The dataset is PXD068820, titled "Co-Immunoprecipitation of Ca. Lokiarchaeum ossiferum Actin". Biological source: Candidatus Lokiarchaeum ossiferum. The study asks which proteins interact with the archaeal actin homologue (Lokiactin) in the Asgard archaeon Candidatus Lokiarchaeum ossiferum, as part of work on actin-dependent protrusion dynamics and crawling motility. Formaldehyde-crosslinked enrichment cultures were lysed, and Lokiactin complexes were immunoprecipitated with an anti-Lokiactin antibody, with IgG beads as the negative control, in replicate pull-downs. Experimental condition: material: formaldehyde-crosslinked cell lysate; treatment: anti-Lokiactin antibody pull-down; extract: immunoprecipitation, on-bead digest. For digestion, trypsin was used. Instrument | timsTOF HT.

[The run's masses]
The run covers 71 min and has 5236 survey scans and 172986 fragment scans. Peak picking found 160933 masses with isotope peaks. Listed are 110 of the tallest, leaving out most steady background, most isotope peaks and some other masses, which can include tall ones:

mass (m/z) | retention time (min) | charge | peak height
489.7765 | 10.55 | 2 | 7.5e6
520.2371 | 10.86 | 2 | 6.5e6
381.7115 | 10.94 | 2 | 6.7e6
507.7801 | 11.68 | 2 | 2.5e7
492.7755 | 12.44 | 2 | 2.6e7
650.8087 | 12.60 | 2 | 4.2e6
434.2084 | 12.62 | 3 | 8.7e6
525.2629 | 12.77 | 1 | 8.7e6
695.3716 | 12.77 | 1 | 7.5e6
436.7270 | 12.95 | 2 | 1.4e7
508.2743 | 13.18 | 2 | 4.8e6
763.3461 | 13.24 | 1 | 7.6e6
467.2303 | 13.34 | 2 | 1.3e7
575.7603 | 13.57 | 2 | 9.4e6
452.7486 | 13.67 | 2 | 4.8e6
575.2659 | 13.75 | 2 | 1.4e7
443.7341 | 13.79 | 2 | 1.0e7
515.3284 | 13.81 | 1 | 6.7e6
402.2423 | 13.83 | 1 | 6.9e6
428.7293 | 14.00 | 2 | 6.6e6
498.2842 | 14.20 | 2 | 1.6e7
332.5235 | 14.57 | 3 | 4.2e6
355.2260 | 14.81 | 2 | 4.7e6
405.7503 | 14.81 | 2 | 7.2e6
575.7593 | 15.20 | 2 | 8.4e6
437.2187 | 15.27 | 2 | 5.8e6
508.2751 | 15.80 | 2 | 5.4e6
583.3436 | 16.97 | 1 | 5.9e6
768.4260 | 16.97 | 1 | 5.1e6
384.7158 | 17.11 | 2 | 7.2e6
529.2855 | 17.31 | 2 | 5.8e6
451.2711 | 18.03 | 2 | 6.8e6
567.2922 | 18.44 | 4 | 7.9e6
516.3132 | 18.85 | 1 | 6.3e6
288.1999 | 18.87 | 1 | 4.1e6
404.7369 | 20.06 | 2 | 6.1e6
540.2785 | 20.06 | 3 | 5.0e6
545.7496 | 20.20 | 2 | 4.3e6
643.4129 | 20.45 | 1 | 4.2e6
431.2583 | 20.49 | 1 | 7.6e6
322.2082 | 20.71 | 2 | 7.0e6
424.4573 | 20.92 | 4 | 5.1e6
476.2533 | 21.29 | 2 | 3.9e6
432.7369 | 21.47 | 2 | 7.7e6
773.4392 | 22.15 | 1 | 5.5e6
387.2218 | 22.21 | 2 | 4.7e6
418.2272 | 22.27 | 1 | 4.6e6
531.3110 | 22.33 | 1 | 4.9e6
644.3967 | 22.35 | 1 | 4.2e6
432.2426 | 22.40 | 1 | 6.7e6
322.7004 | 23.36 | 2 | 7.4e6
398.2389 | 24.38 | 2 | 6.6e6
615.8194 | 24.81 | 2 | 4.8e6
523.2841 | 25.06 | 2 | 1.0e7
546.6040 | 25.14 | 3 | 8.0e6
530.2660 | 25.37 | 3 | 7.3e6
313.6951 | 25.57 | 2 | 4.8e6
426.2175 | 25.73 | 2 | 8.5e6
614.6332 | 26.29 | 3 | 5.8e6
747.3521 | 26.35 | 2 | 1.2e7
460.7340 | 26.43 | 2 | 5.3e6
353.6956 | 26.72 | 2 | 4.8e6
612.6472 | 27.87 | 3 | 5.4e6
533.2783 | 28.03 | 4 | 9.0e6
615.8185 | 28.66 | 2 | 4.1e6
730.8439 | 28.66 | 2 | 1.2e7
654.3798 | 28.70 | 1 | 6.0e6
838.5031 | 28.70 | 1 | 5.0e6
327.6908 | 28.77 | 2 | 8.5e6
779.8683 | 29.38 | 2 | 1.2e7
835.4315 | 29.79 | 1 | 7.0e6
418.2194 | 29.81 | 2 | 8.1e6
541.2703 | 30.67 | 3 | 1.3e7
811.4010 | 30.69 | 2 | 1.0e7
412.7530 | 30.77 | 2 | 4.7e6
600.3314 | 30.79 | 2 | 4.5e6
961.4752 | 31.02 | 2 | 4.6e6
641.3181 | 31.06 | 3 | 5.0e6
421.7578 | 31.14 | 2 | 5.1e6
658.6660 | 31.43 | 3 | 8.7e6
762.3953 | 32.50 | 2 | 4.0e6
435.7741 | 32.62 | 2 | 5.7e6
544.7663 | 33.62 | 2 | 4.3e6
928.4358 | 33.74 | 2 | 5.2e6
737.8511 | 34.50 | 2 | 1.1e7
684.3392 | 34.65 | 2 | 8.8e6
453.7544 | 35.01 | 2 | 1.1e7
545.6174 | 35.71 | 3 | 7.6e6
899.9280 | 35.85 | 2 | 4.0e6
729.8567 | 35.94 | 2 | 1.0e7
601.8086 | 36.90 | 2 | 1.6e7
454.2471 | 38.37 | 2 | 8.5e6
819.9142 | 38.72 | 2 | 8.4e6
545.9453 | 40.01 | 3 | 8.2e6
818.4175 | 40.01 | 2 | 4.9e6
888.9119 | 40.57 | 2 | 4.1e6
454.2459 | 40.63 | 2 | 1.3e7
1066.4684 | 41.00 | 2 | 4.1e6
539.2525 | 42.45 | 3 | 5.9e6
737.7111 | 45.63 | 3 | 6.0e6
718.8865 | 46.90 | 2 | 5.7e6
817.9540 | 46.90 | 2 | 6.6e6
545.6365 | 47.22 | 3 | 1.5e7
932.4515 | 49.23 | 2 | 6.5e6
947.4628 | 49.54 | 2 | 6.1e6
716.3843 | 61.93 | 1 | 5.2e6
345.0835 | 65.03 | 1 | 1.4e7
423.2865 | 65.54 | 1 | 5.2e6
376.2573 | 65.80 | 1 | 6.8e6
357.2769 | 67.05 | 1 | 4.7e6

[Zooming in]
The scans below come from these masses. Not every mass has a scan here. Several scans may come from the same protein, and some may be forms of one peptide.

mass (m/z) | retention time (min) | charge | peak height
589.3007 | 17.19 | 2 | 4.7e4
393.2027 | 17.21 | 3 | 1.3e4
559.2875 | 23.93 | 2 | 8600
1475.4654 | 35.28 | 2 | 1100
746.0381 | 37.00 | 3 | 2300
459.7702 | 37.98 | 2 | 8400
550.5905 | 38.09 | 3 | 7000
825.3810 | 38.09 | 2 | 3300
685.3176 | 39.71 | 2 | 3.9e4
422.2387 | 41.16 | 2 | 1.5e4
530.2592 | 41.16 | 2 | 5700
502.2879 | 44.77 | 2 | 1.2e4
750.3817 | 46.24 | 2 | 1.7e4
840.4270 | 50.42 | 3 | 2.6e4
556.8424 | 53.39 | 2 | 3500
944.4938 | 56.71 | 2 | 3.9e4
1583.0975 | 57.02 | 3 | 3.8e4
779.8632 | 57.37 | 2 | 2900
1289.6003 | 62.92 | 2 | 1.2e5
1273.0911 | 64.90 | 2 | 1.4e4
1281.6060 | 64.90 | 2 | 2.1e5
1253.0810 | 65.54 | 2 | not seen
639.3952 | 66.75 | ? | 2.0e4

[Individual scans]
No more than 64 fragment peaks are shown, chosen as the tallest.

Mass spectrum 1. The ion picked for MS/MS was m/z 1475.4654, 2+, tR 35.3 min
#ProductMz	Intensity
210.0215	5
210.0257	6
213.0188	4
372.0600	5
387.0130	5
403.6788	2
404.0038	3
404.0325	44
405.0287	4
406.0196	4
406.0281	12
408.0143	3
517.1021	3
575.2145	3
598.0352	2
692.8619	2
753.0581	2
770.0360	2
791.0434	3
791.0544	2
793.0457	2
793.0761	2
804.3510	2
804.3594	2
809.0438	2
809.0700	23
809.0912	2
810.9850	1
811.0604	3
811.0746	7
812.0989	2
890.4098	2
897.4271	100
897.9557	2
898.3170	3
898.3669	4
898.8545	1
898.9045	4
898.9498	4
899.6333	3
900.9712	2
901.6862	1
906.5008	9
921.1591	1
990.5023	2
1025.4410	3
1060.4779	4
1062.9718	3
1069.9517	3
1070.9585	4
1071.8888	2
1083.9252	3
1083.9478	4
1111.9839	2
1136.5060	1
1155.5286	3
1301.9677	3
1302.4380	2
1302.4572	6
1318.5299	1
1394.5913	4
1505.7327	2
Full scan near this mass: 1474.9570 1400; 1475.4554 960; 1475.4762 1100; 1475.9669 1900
Suggested sequence: unidentified

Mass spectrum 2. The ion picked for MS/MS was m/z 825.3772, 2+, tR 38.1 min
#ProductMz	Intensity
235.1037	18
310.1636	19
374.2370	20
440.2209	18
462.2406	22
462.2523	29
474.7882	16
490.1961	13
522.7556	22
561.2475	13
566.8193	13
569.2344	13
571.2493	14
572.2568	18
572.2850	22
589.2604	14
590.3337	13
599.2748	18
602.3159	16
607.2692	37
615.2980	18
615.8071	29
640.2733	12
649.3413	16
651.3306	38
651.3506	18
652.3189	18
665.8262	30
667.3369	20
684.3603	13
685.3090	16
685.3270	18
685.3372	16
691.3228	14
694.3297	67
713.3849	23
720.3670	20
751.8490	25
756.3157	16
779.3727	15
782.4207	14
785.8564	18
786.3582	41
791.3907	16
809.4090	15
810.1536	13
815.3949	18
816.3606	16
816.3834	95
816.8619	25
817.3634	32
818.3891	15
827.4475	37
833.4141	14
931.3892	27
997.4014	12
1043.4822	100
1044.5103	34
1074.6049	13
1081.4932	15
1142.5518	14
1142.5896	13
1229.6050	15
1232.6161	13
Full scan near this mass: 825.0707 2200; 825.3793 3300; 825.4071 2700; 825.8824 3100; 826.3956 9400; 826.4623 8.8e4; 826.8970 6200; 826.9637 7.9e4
Suggested sequence: FDGTSVSDEHLWTR
Conf.: confident
Source protein: aminomethyltransferase (NEF87_002430, A0ABY6HRW2)
Peaks accounted for: y8 1043.4822; p-18^2 816.3834; y12^2 694.3297; b6 607.2692; p-17^2 isotope 817.3634; y11^2 665.8262; y13^2 751.8490; p-17^2 816.8619; y3 462.2406; y12-18^2 685.3270; y10^2 615.2980; a2 235.1037; y10 1229.6050; b6-18 589.2604; y9 1142.5518; b5-18 490.1961

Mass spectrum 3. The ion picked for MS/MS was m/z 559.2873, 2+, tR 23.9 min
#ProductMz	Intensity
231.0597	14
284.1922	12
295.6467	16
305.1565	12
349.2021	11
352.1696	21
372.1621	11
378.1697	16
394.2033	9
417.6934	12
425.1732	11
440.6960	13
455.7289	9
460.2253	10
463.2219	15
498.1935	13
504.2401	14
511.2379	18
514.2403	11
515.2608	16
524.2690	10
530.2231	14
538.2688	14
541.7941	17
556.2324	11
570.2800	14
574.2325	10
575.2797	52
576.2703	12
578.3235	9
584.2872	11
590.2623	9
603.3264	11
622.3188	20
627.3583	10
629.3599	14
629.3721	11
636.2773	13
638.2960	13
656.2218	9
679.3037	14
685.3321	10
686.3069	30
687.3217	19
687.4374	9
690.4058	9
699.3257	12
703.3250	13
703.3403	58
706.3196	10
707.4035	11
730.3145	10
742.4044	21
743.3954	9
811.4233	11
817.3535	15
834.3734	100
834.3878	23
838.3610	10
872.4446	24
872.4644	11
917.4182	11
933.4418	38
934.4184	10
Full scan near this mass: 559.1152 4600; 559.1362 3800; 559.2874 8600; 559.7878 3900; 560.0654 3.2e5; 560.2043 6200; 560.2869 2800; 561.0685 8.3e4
Suggested sequence: ALVMQAENNK
Conf.: confident
Source protein: Adenylosuccinate lyase (NEF87_003996, A0ABY6HW12)
Peaks accounted for: y7 834.3734; y6 703.3403; y5 575.2797; y8 933.4418; y6-17 686.3069; y6^2 352.1696; y9-17^2 515.2608; y7-17 817.3535; y4 504.2401; b3 284.1922; y7^2 417.6934; y6-18 685.3321

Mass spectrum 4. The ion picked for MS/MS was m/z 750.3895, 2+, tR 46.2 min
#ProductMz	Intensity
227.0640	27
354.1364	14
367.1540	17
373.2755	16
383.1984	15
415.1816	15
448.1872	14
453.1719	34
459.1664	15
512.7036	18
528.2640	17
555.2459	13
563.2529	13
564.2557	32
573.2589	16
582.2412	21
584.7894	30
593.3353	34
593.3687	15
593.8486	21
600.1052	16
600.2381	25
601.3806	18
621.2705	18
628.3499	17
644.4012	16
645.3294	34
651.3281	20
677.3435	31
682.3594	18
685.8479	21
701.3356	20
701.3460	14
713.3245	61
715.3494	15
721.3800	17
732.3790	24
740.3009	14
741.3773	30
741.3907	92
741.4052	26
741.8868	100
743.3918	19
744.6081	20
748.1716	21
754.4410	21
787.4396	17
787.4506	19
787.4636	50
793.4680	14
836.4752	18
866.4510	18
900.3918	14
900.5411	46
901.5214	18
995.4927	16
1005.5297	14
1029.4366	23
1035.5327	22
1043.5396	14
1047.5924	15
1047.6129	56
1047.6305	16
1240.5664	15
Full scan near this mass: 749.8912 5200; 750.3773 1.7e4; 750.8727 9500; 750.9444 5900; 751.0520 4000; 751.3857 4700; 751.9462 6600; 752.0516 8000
Suggested sequence: EDAHFIGEEVLLK
Conf.: confident
Source protein: aminomethyltransferase (NEF87_002430, A0ABY6HRW2)
Peaks accounted for: p-17^2 741.8868; p-18^2 741.3907; b6 713.3245; y9 1047.6129; y8 900.5411; b4 453.1719; b10^2 564.2557; b12^2 677.3435; b2-18 227.0640; b5 600.2381; b5-18 582.2412; y7 787.4506; y5 601.3806; y11^2 628.3499; y3 373.2755; b11 1240.5664; int GEEV 415.1816; b10-18^2 555.2459

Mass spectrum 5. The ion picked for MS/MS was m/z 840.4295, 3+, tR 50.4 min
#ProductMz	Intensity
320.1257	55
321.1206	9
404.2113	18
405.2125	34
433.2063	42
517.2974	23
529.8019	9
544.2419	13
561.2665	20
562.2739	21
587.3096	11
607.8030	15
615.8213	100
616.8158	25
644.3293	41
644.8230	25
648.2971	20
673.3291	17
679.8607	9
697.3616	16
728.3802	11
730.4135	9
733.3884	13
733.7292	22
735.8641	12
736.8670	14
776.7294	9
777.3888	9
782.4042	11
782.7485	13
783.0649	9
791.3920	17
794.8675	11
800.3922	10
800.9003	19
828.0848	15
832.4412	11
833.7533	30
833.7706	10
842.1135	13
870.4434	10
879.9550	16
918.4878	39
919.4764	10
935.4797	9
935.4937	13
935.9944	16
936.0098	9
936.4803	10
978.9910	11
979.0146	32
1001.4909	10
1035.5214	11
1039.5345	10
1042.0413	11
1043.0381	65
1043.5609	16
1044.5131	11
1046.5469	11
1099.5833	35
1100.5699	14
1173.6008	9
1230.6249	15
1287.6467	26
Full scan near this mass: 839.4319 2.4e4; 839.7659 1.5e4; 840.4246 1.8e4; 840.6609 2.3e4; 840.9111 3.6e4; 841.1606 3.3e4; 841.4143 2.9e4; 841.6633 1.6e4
Suggested sequence: VRGDAGSIASDFLGDRAHSVIM[Oxidation]TK
Conf.: doubtful
Peaks accounted for: y11^2 615.8213; b9-18^2 405.2125; b16-17^2 800.9003; y11 1230.6249; y10^2 587.3096; y20^2 1046.5469; b16-18^2 800.3922; y9^2 529.8019; y10 1173.6008

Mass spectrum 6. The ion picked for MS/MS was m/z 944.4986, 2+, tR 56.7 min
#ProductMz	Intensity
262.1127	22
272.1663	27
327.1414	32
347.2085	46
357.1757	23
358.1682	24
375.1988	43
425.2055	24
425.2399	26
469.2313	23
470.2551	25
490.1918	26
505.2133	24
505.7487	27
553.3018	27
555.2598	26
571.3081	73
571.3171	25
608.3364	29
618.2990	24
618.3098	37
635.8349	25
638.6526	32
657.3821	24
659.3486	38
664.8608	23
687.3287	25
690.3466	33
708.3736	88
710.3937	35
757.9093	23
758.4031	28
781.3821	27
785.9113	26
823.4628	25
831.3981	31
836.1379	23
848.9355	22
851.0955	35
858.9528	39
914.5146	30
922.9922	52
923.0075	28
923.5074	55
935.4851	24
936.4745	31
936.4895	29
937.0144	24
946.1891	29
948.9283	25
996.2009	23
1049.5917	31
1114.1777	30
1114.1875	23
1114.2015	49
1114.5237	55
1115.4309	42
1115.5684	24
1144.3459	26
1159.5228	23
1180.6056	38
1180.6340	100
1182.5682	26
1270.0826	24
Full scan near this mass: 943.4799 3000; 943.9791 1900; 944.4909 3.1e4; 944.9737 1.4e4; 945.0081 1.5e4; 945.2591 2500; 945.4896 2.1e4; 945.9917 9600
Suggested sequence: unassigned

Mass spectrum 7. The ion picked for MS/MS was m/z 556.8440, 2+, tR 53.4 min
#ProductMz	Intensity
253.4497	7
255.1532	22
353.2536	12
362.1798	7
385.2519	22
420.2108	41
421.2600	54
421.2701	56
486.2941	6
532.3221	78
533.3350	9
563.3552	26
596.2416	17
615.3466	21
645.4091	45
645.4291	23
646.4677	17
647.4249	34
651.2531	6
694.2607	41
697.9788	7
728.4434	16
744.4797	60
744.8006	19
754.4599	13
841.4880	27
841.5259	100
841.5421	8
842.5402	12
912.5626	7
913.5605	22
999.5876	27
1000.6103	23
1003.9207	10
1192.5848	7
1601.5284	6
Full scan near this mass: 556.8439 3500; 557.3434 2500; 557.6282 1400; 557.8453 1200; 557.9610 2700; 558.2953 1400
Suggested sequence: ISAPVLFIPR
Conf.: confident
Source protein: Uncharacterized protein (NEF87_001181, A0ABY6HQQ5)
Peaks accounted for: b8 841.5259; y4 532.3221; y6 744.4797; y7^2 421.2701; y5 645.4091; y9 999.5876; b6-18 563.3552; y3 385.2519; b7 728.4434; y8 912.5626

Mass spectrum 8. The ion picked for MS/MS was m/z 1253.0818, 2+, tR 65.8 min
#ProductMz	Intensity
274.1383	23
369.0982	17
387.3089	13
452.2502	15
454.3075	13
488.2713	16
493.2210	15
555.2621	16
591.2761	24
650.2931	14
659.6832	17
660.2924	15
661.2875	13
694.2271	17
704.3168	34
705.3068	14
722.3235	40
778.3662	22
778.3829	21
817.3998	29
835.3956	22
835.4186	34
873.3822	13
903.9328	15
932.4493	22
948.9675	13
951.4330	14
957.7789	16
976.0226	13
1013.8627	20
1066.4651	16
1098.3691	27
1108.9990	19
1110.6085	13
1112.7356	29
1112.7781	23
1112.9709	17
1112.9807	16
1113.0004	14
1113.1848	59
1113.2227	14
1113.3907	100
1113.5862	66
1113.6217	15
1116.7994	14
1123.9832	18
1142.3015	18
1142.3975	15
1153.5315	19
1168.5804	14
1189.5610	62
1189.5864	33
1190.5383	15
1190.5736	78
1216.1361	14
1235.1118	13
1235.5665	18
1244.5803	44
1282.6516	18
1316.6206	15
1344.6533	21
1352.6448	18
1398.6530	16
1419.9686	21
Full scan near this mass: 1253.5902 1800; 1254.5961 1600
Suggested sequence: SVSLTCMINGFYPSDISVEWEK
Conf.: doubtful
Peaks accounted for: y10 isotope 1190.5736; y10 1189.5610; p-17^2 1244.5803; b7 722.3235; b7-18 704.3168; b8-18 817.3998; b6 591.2761; b3 274.1383; b8 835.3956; b11 1153.5315; y11 1352.6448; b5 488.2713; b12 1316.6206

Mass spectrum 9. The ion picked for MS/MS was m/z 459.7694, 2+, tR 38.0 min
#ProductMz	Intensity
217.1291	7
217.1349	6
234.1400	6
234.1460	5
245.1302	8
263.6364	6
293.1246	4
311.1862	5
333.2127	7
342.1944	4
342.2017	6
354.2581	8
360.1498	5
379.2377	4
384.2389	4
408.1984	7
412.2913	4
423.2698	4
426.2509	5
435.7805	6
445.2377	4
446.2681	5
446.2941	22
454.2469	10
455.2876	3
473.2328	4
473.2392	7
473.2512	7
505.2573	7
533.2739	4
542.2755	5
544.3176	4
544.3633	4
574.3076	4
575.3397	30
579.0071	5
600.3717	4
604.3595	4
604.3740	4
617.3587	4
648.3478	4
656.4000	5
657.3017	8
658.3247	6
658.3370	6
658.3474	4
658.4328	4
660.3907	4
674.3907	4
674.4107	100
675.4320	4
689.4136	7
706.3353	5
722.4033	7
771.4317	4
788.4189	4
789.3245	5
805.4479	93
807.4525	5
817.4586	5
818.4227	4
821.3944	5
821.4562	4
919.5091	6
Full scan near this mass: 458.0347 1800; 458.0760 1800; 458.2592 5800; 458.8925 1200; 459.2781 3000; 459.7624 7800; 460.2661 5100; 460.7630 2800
Suggested sequence: IMVELVSK
Conf.: confident
Source protein: Adenylosuccinate lyase (NEF87_003996, A0ABY6HW12)
Peaks accounted for: y6 674.4107; y7 805.4479; y5 575.3397; y4 446.2941; b2 245.1302; b4 473.2392; y3 333.2127; a2 217.1349; int VEL 342.2017; y2 234.1460; y6-18 656.4000; y7-17 788.4189

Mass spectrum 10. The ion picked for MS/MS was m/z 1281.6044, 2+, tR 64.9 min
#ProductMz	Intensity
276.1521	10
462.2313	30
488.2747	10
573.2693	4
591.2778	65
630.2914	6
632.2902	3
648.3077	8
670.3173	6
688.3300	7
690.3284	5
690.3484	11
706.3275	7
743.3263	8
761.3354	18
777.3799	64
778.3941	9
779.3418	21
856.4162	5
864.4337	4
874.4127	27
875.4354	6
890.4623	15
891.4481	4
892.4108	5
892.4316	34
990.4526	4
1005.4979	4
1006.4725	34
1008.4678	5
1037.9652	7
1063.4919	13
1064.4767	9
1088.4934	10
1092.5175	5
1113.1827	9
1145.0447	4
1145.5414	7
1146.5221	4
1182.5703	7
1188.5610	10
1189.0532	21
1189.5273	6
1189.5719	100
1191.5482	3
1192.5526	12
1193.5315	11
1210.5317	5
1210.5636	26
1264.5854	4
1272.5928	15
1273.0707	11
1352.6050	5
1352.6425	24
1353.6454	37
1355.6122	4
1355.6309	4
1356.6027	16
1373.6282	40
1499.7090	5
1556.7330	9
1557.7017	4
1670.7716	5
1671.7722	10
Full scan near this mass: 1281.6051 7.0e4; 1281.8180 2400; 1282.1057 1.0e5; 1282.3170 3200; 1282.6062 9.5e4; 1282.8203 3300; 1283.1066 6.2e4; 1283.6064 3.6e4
Suggested sequence: SVSLTC[Carbamidomethyl]MINGFYPSDISVEWEK
Conf.: confident
Peaks accounted for: y10 1189.5719; y4 591.2778; y6 777.3799; b12 1373.6282; y11 isotope 1353.6454; b9 1006.4725; b8 892.4316; y3 462.2313; b8-18 874.4127; b11 1210.5636; y11 1352.6425; y20^2 isotope 1189.0532; b7 779.3418; b7-18 761.3354; b12-17 1356.6027; y7 890.4623; p-18^2 1272.5928; b10 1063.4919; b11-18 1192.5526; b11-17 1193.5315; y5 690.3484; p-17^2 1273.0707; y18^2 1088.4934; y2 276.1521; b5 488.2747; y20^2 1188.5610; y13 1556.7330; b6 648.3077; y17^2 1037.9652; a11 1182.5703; y19^2 isotope 1145.5414; b6-18 630.2914; y12 1499.7090; y14 1670.7716; y9 1092.5175; b14 1557.7017; y8 1005.4979; b12-18 1355.6122; y4-18 573.2693; a8 864.4337; y19^2 1145.0447

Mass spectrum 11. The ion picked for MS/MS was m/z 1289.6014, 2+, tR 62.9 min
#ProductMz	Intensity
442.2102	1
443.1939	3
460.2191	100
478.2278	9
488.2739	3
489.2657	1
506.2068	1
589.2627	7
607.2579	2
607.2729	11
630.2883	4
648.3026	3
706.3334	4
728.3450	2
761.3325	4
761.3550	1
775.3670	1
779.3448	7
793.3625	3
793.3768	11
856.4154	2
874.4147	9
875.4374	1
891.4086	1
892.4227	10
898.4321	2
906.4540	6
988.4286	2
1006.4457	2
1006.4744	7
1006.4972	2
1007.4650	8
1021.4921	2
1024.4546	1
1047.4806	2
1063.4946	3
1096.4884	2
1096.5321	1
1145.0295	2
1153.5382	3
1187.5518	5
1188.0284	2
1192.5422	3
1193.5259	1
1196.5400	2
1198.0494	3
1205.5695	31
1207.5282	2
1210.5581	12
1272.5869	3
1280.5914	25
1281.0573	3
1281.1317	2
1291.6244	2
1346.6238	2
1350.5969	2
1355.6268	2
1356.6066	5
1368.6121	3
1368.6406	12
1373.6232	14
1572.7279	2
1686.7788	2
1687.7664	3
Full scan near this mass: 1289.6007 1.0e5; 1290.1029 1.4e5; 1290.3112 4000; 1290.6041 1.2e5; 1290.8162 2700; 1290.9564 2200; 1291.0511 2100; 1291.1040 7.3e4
Relative to scan 10, this peptide measures about 15.99 Da heavier. Shared peaks include scan 10's b5, b6, b7, b8, b9, b10, b11 and b12. Moved by the same mass: that scan's y3 to 478.2278, y4 to 607.2729, y5 to 706.3334, y6 to 793.3768, y7 to 906.4540.
Suggested sequence: SVSLTC[Carbamidomethyl]MINGFYPSDISVEW[Oxidation]EK
Conf.: leaning
Peaks accounted for: y3-18 460.2191; y10 1205.5695; p-18^2 1280.5914; b12 1373.6232; y11 1368.6406; b11 1210.5581; y6 793.3768; y4 607.2729; b8 892.4227; b8-18 874.4147; y3 478.2278; b9 1006.4744; b7 779.3448; y4-18 589.2627; y7 906.4540; y10-18 1187.5518; b12-17 1356.6066; b7-18 761.3325; b6-18 630.2883; y5 706.3334; b11-18 1192.5422; b5 488.2739; b6 648.3026; b10 1063.4946; p-17^2 1281.0573; y20^2 1196.5400; y20-17^2 1188.0284; y14 1686.7788; y13 1572.7279; y8 1021.4921; b12-18 1355.6268; y18^2 1096.4884; y11-18 1350.5969; int LTC[Carbamidomethyl]M 506.2068; y15-18^2 891.4086; y6-18 775.3670; b11-17 1193.5259

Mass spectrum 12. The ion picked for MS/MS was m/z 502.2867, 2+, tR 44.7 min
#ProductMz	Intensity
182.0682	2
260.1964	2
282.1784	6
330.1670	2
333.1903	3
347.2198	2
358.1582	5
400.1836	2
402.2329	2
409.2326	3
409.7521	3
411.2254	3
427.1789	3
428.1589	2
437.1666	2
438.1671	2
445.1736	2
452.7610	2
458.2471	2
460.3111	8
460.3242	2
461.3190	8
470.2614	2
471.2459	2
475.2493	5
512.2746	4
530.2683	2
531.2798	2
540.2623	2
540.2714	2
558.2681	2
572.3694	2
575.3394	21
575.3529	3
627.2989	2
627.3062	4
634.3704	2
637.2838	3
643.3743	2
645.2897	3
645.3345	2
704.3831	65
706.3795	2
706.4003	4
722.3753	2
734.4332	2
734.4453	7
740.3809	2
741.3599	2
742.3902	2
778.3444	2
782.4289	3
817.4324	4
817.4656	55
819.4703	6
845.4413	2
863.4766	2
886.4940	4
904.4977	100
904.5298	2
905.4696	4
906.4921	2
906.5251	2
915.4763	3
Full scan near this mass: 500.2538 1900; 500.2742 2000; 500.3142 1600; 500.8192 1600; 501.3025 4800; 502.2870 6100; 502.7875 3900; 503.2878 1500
Suggested sequence: VSLEDLSLK
Conf.: confident
Source protein: aminomethyltransferase (NEF87_002430, A0ABY6HRW2)
Peaks accounted for: y8 904.4977; y6 704.3831; y7 817.4656; y5 575.3394; y4 460.3111; b3-18 282.1784; int LED 358.1582; y8-18 886.4940; b4-18 411.2254; y7^2 409.2326; int LEDL 471.2459; y2 260.1964; int SLE 330.1670

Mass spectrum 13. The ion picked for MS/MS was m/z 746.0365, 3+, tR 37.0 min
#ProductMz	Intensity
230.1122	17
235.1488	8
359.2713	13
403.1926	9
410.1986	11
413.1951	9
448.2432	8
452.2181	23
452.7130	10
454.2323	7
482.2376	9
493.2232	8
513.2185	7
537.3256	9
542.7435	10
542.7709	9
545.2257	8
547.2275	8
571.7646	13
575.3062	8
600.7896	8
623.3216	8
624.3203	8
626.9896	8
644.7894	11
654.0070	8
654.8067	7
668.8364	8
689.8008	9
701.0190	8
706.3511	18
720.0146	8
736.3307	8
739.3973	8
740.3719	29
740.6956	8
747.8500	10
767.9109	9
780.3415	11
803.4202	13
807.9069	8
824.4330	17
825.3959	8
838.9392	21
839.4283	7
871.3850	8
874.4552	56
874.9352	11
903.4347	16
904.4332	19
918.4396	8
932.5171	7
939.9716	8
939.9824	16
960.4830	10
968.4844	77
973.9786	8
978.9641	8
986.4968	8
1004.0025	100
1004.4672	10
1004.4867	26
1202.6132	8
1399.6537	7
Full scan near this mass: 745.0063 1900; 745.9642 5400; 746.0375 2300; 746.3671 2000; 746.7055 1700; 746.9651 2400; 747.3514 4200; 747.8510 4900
Suggested sequence: TQAGMAAAGSHTGSLASNYTVLK
Conf.: confident
Source protein: Acetate--CoA ligase [ADP-forming] II subunit alpha (NEF87_005013, A0ABY6HYW5)
Peaks accounted for: y21^2 1004.0025; y20^2 968.4844; y18^2 874.4552; p-17^3 740.3719; y17^2 838.9392; b2 230.1122; y3 359.2713; y16^2 803.4202; b12^2 542.7435; y15^2 767.9109; y19^2 939.9716; y14^2 739.3973; y8^2 448.2432

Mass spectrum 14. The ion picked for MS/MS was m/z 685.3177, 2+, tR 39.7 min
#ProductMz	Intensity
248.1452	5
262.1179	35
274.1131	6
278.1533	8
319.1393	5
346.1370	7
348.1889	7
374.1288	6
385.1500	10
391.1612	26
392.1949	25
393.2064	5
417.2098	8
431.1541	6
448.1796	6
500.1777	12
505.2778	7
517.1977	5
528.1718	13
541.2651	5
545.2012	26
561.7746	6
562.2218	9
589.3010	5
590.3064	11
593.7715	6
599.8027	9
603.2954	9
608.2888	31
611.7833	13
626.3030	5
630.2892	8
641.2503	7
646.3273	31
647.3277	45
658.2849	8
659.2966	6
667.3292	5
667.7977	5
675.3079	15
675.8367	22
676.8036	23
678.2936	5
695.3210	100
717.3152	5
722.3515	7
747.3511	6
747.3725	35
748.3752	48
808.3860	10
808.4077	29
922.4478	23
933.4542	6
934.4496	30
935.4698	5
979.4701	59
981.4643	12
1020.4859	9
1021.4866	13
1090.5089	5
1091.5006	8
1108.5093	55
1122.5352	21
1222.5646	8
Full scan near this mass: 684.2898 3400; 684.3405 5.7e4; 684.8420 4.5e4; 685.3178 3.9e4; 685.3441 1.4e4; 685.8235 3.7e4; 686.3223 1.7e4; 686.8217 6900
Suggested sequence: FNEGNISCINMK
Conf.: confident
Source protein: Metallo-beta-lactamase domain-containing protein (NEF87_001675, A0ABY6HPD5)
Peaks accounted for: y6 695.3210; y9 979.4701; y10 1108.5093; b2 262.1179; y5 608.2888; y7 808.4077; b5-17 545.2012; b3 391.1612; y3 392.1949; p-17^2 676.8036; y8 922.4478; b6 675.3079; y11^2 611.7833; b5 562.2218; b6-17 658.2849; y2 278.1533; y11 1222.5646; y4 505.2778; b3-17 374.1288; b4-17 431.1541; b4 448.1796; y6-17 678.2936; y10-18 1090.5089

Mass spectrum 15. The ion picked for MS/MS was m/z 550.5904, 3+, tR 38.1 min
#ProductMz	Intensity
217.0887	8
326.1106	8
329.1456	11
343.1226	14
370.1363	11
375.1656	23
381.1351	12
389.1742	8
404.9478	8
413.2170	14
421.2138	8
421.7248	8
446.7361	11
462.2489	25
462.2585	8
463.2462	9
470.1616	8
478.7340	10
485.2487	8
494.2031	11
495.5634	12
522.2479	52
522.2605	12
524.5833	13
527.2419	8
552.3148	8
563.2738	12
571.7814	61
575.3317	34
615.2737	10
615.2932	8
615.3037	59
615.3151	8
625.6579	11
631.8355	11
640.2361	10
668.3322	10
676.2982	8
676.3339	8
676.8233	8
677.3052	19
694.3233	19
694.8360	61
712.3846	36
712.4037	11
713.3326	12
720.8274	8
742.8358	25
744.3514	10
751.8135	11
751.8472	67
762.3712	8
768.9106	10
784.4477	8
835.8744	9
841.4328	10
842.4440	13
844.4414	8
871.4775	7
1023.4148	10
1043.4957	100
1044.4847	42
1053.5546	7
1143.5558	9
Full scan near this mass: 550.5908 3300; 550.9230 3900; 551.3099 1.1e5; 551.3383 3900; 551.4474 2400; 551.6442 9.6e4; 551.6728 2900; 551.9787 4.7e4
The same neutral mass as scan 2, in a different charge state and at about the same time. The peaks in common include scan 2's y3, y8, y10^2, y12^2 and y13^2.
Suggested sequence: FDGTSVSDEHLWTR
Conf.: confident
Source protein: aminomethyltransferase (NEF87_002430, A0ABY6HRW2)
Peaks accounted for: y8 1043.4957; y13^2 751.8472; y9^2 571.7814; y10^2 615.3037; y8^2 522.2479; y5 712.3846; y4 575.3317; y3 462.2489; y13-18^2 742.8358; y12^2 694.3233; y9-17^2 563.2738; y7^2 478.7340; y6 841.4328; y6^2 421.2138; b7-18 676.2982

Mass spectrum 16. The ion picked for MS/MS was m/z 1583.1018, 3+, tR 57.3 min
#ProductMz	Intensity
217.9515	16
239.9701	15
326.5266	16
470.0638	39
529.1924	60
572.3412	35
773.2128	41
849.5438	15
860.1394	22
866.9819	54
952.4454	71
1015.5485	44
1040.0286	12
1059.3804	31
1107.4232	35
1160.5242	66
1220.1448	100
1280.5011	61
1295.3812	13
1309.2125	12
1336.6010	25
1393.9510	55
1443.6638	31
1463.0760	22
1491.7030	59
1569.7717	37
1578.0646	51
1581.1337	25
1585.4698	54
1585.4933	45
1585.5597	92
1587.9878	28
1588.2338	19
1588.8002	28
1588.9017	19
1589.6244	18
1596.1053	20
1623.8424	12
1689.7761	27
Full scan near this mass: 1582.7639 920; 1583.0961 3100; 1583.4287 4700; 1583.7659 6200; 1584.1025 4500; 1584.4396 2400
Suggested sequence: unknown

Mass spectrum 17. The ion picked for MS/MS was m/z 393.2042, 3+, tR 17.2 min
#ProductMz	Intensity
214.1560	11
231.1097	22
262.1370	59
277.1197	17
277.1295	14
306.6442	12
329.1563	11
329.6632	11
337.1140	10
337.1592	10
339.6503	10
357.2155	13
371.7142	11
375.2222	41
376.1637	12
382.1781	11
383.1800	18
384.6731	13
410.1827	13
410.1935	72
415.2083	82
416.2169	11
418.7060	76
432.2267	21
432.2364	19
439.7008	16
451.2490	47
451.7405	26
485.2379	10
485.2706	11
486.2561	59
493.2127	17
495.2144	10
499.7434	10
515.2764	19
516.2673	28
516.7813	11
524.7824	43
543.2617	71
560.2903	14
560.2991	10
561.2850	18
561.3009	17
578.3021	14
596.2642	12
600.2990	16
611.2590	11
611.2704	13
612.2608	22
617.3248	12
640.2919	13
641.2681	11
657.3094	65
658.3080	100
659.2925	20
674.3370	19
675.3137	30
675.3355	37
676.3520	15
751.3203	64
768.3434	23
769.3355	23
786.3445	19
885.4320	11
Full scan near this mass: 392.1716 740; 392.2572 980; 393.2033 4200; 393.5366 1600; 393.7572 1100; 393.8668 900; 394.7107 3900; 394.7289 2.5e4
Suggested sequence: EFRQNQIDK
Conf.: confident
Source protein: Metallo-beta-lactamase domain-containing protein (NEF87_001675, A0ABY6HPD5)
Peaks accounted for: b3-18 415.2083; b4-18 543.2617; b5-18 657.3094; y4-17 486.2561; y2 262.1370; y7^2 451.2490; y8^2 524.7824; y3 375.2222; b5 675.3137; y8-17^2 516.2673; b6-17 786.3445; int FRQ 432.2364; b4 561.2850; b2 277.1197; y5-17 600.2990; y3-18 357.2155; y5 617.3248; y4-18 485.2706; b5-18^2 329.1563

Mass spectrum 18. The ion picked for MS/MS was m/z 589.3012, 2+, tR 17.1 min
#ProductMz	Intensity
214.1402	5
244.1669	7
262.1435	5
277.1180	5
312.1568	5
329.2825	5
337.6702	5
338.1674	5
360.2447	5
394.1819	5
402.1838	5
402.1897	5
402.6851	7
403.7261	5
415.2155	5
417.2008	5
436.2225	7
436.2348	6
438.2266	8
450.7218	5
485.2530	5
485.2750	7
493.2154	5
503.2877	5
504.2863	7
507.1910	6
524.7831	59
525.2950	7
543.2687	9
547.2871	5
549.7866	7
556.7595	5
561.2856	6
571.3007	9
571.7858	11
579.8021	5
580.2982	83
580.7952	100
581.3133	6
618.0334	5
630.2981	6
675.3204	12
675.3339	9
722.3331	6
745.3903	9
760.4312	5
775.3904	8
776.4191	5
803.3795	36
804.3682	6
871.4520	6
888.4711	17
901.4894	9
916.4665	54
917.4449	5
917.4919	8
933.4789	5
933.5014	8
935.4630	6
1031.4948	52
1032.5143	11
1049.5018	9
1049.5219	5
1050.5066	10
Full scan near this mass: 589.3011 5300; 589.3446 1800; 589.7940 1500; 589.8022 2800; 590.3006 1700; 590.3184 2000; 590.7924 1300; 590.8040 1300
Same neutral mass as scan 17, at another charge and at about the same time. The peaks in common include that scan's b2, b4, b5, y2 and y8^2.
Suggested sequence: EFRQNQIDK
Conf.: confident
Source protein: Metallo-beta-lactamase domain-containing protein (NEF87_001675, A0ABY6HPD5)
Peaks accounted for: p-17^2 580.7952; p-18^2 580.2982; y8^2 524.7831; b7 916.4665; b8 1031.4948; b6 803.3795; a7 888.4711; b5 675.3204; y7 901.4894; y6 745.3903; b4-18 543.2687; a6 775.3904; y4-18 485.2750; b4 561.2856; y2 262.1435; b6^2 402.1897; b5^2 338.1674; b2 277.1180; y4 503.2877; b3-18 415.2155

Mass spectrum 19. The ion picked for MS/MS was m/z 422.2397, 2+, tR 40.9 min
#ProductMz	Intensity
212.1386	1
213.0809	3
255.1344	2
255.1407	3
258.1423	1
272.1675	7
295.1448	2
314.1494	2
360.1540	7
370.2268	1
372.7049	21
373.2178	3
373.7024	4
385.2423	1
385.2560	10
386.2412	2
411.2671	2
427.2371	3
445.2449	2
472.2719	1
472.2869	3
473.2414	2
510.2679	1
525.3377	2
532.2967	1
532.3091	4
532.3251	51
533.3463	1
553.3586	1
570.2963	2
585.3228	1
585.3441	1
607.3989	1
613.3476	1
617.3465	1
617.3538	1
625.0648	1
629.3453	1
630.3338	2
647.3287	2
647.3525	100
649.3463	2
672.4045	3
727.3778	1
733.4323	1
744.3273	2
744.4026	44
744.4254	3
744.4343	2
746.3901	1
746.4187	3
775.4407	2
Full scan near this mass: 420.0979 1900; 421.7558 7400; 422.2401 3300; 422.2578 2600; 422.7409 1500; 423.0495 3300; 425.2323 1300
Suggested sequence: VPDFLPR
Conf.: confident
Source protein: Metallo-beta-lactamase domain-containing protein (NEF87_001675, A0ABY6HPD5)
Peaks accounted for: y5 647.3525; y4 532.3251; y6 744.4026; y6^2 372.7049; y3 385.2560; int PDF 360.1540; y2 272.1675; y2-17 255.1407; int PDFL 473.2414; y5-18 629.3453; y6-17 727.3778

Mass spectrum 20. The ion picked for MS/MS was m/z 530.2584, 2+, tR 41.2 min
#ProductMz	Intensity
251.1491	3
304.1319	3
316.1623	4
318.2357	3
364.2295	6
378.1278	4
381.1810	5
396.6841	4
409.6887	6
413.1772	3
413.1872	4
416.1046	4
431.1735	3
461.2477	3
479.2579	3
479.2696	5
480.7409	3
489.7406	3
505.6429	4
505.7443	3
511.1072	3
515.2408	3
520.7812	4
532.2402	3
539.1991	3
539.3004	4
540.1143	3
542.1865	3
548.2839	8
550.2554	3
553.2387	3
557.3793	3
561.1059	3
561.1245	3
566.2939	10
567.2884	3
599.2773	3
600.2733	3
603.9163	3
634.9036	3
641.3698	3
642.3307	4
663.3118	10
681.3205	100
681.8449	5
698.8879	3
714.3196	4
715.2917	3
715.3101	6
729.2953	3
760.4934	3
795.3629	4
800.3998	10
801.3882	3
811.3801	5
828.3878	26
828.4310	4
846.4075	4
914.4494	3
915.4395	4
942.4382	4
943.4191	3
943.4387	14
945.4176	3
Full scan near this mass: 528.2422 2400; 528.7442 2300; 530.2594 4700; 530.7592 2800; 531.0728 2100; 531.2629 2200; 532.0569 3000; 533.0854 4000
Suggested sequence: HIIDSDFNV
Conf.: confident
Source protein: Metallo-beta-lactamase domain-containing protein (NEF87_001675, A0ABY6HPD5)
Peaks accounted for: b6 681.3205; b7 828.3878; b5 566.2939; b6-18 663.3118; b5-18 548.2839; b3 364.2295; b8 942.4382; b2 251.1491; b4 479.2579; b4-18 461.2477; int IDSD 431.1735

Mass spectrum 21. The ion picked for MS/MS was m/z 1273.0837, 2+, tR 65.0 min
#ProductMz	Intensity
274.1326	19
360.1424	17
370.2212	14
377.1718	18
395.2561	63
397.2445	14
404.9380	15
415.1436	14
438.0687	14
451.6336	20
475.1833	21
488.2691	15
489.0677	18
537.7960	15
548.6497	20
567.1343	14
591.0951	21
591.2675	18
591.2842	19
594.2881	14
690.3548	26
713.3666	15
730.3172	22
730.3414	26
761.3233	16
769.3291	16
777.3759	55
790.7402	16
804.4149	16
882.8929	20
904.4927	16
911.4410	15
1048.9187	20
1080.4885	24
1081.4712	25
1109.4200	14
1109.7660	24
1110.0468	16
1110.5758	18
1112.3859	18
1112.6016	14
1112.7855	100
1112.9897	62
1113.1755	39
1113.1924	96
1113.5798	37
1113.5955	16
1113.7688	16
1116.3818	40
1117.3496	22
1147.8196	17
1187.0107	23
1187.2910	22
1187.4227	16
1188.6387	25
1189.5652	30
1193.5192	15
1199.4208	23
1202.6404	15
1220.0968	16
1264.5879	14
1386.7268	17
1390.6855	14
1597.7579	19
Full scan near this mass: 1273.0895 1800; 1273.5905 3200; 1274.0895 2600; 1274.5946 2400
Suggested sequence: SVSLTC[Carbamidomethyl]MIN[Ammonia-loss]GFYPSDISVEWEK
Conf.: doubtful
Peaks accounted for: y6 777.3759; y10 1189.5652; y5 690.3548; y4 591.2842; b7-18 761.3233; b11 1193.5192; b5 488.2691; p-17^2 1264.5879

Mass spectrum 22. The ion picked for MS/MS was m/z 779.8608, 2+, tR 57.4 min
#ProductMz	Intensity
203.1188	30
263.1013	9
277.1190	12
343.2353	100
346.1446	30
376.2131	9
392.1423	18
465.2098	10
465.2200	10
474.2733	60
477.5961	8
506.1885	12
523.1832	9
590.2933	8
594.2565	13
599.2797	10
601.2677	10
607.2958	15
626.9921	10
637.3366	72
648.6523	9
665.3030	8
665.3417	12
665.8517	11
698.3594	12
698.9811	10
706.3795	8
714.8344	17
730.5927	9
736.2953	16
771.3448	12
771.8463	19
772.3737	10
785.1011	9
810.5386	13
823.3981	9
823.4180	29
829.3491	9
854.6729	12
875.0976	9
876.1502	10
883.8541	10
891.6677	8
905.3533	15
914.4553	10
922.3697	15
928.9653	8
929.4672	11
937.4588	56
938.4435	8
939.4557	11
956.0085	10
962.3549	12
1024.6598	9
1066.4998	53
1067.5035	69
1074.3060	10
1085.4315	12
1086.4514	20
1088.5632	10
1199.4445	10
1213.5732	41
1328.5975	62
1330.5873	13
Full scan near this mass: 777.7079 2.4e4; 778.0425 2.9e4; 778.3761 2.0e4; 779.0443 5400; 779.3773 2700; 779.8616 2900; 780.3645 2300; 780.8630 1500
Suggested sequence: MVDFENWYMPVK
Conf.: confident
Source protein: aminomethyltransferase (NEF87_002430, A0ABY6HRW2)
Peaks accounted for: y3 343.2353; y5 637.3366; y8 isotope 1067.5035; y10 1328.5975; y4 474.2733; y7 937.4588; y8 1066.4998; y9 1213.5732; a2 203.1188; b3 346.1446; y6 823.4180; p-17^2 isotope 771.8463; int DFE 392.1423; b6 736.2953; b7 922.3697; b7-17 905.3533; y9^2 607.2958; int DFEN 506.1885; p-17^2 771.3448; int FE 277.1190; b8 1085.4315; b9-17 1199.4445; int DF 263.1013

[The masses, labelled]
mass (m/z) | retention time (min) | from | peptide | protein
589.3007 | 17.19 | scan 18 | EFRQNQIDK | Metallo-beta-lactamase domain-containing protein (A0ABY6HPD5)
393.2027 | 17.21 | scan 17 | EFRQNQIDK | Metallo-beta-lactamase domain-containing protein (A0ABY6HPD5)
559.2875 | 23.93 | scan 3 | ALVMQAENNK | Adenylosuccinate lyase (A0ABY6HW12)
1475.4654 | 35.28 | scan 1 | no label | -
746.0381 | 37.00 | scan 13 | TQAGMAAAGSHTGSLASNYTVLK | Acetate--CoA ligase [ADP-forming] II subunit alpha (A0ABY6HYW5)
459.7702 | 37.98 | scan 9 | IMVELVSK | Adenylosuccinate lyase (A0ABY6HW12)
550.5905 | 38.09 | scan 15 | FDGTSVSDEHLWTR | aminomethyltransferase (A0ABY6HRW2)
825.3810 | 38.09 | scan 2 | FDGTSVSDEHLWTR | aminomethyltransferase (A0ABY6HRW2)
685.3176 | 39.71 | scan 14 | FNEGNISCINMK | Metallo-beta-lactamase domain-containing protein (A0ABY6HPD5)
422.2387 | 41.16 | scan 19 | VPDFLPR | Metallo-beta-lactamase domain-containing protein (A0ABY6HPD5)
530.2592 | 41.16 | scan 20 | HIIDSDFNV | Metallo-beta-lactamase domain-containing protein (A0ABY6HPD5)
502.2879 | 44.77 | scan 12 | VSLEDLSLK | aminomethyltransferase (A0ABY6HRW2)
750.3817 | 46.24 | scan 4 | EDAHFIGEEVLLK | aminomethyltransferase (A0ABY6HRW2)
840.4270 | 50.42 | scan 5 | VRGDAGSIASDFLGDRAHSVIM[Oxidation]TK (only a guess) | -
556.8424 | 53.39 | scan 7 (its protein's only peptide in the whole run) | ISAPVLFIPR | Uncharacterized protein (A0ABY6HQQ5) (rests on one peptide)
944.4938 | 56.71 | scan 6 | no label | -
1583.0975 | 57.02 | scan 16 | no label | -
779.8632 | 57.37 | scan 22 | MVDFENWYMPVK | aminomethyltransferase (A0ABY6HRW2)
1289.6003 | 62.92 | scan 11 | SVSLTC[Carbamidomethyl]MINGFYPSDISVEW[Oxidation]EK (uncertain) | -
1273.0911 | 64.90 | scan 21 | SVSLTC[Carbamidomethyl]MIN[Ammonia-loss]GFYPSDISVEWEK (only a guess) | -
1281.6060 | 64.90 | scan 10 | SVSLTC[Carbamidomethyl]MINGFYPSDISVEWEK | -
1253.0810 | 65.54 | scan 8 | SVSLTCMINGFYPSDISVEWEK (only a guess) | -
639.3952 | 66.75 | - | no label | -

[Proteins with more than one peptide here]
- Scans 2, 4, 12, 15 and 22: 4 peptides of aminomethyltransferase (NEF87_002430, A0ABY6HRW2). These scans cover residues 20-45, 139-147 and 279-291 of its 379 residues.
- Scans 3 and 9: 2 peptides of Adenylosuccinate lyase (NEF87_003996, A0ABY6HW12). These scans cover residues 135-144 and 378-385 of its 459 residues.
- Scans 14, 17, 18, 19 and 20: 4 peptides of Metallo-beta-lactamase domain-containing protein (NEF87_001675, A0ABY6HPD5). These scans cover residues 25-36, 112-120, 227-235 and 290-296 of its 312 residues.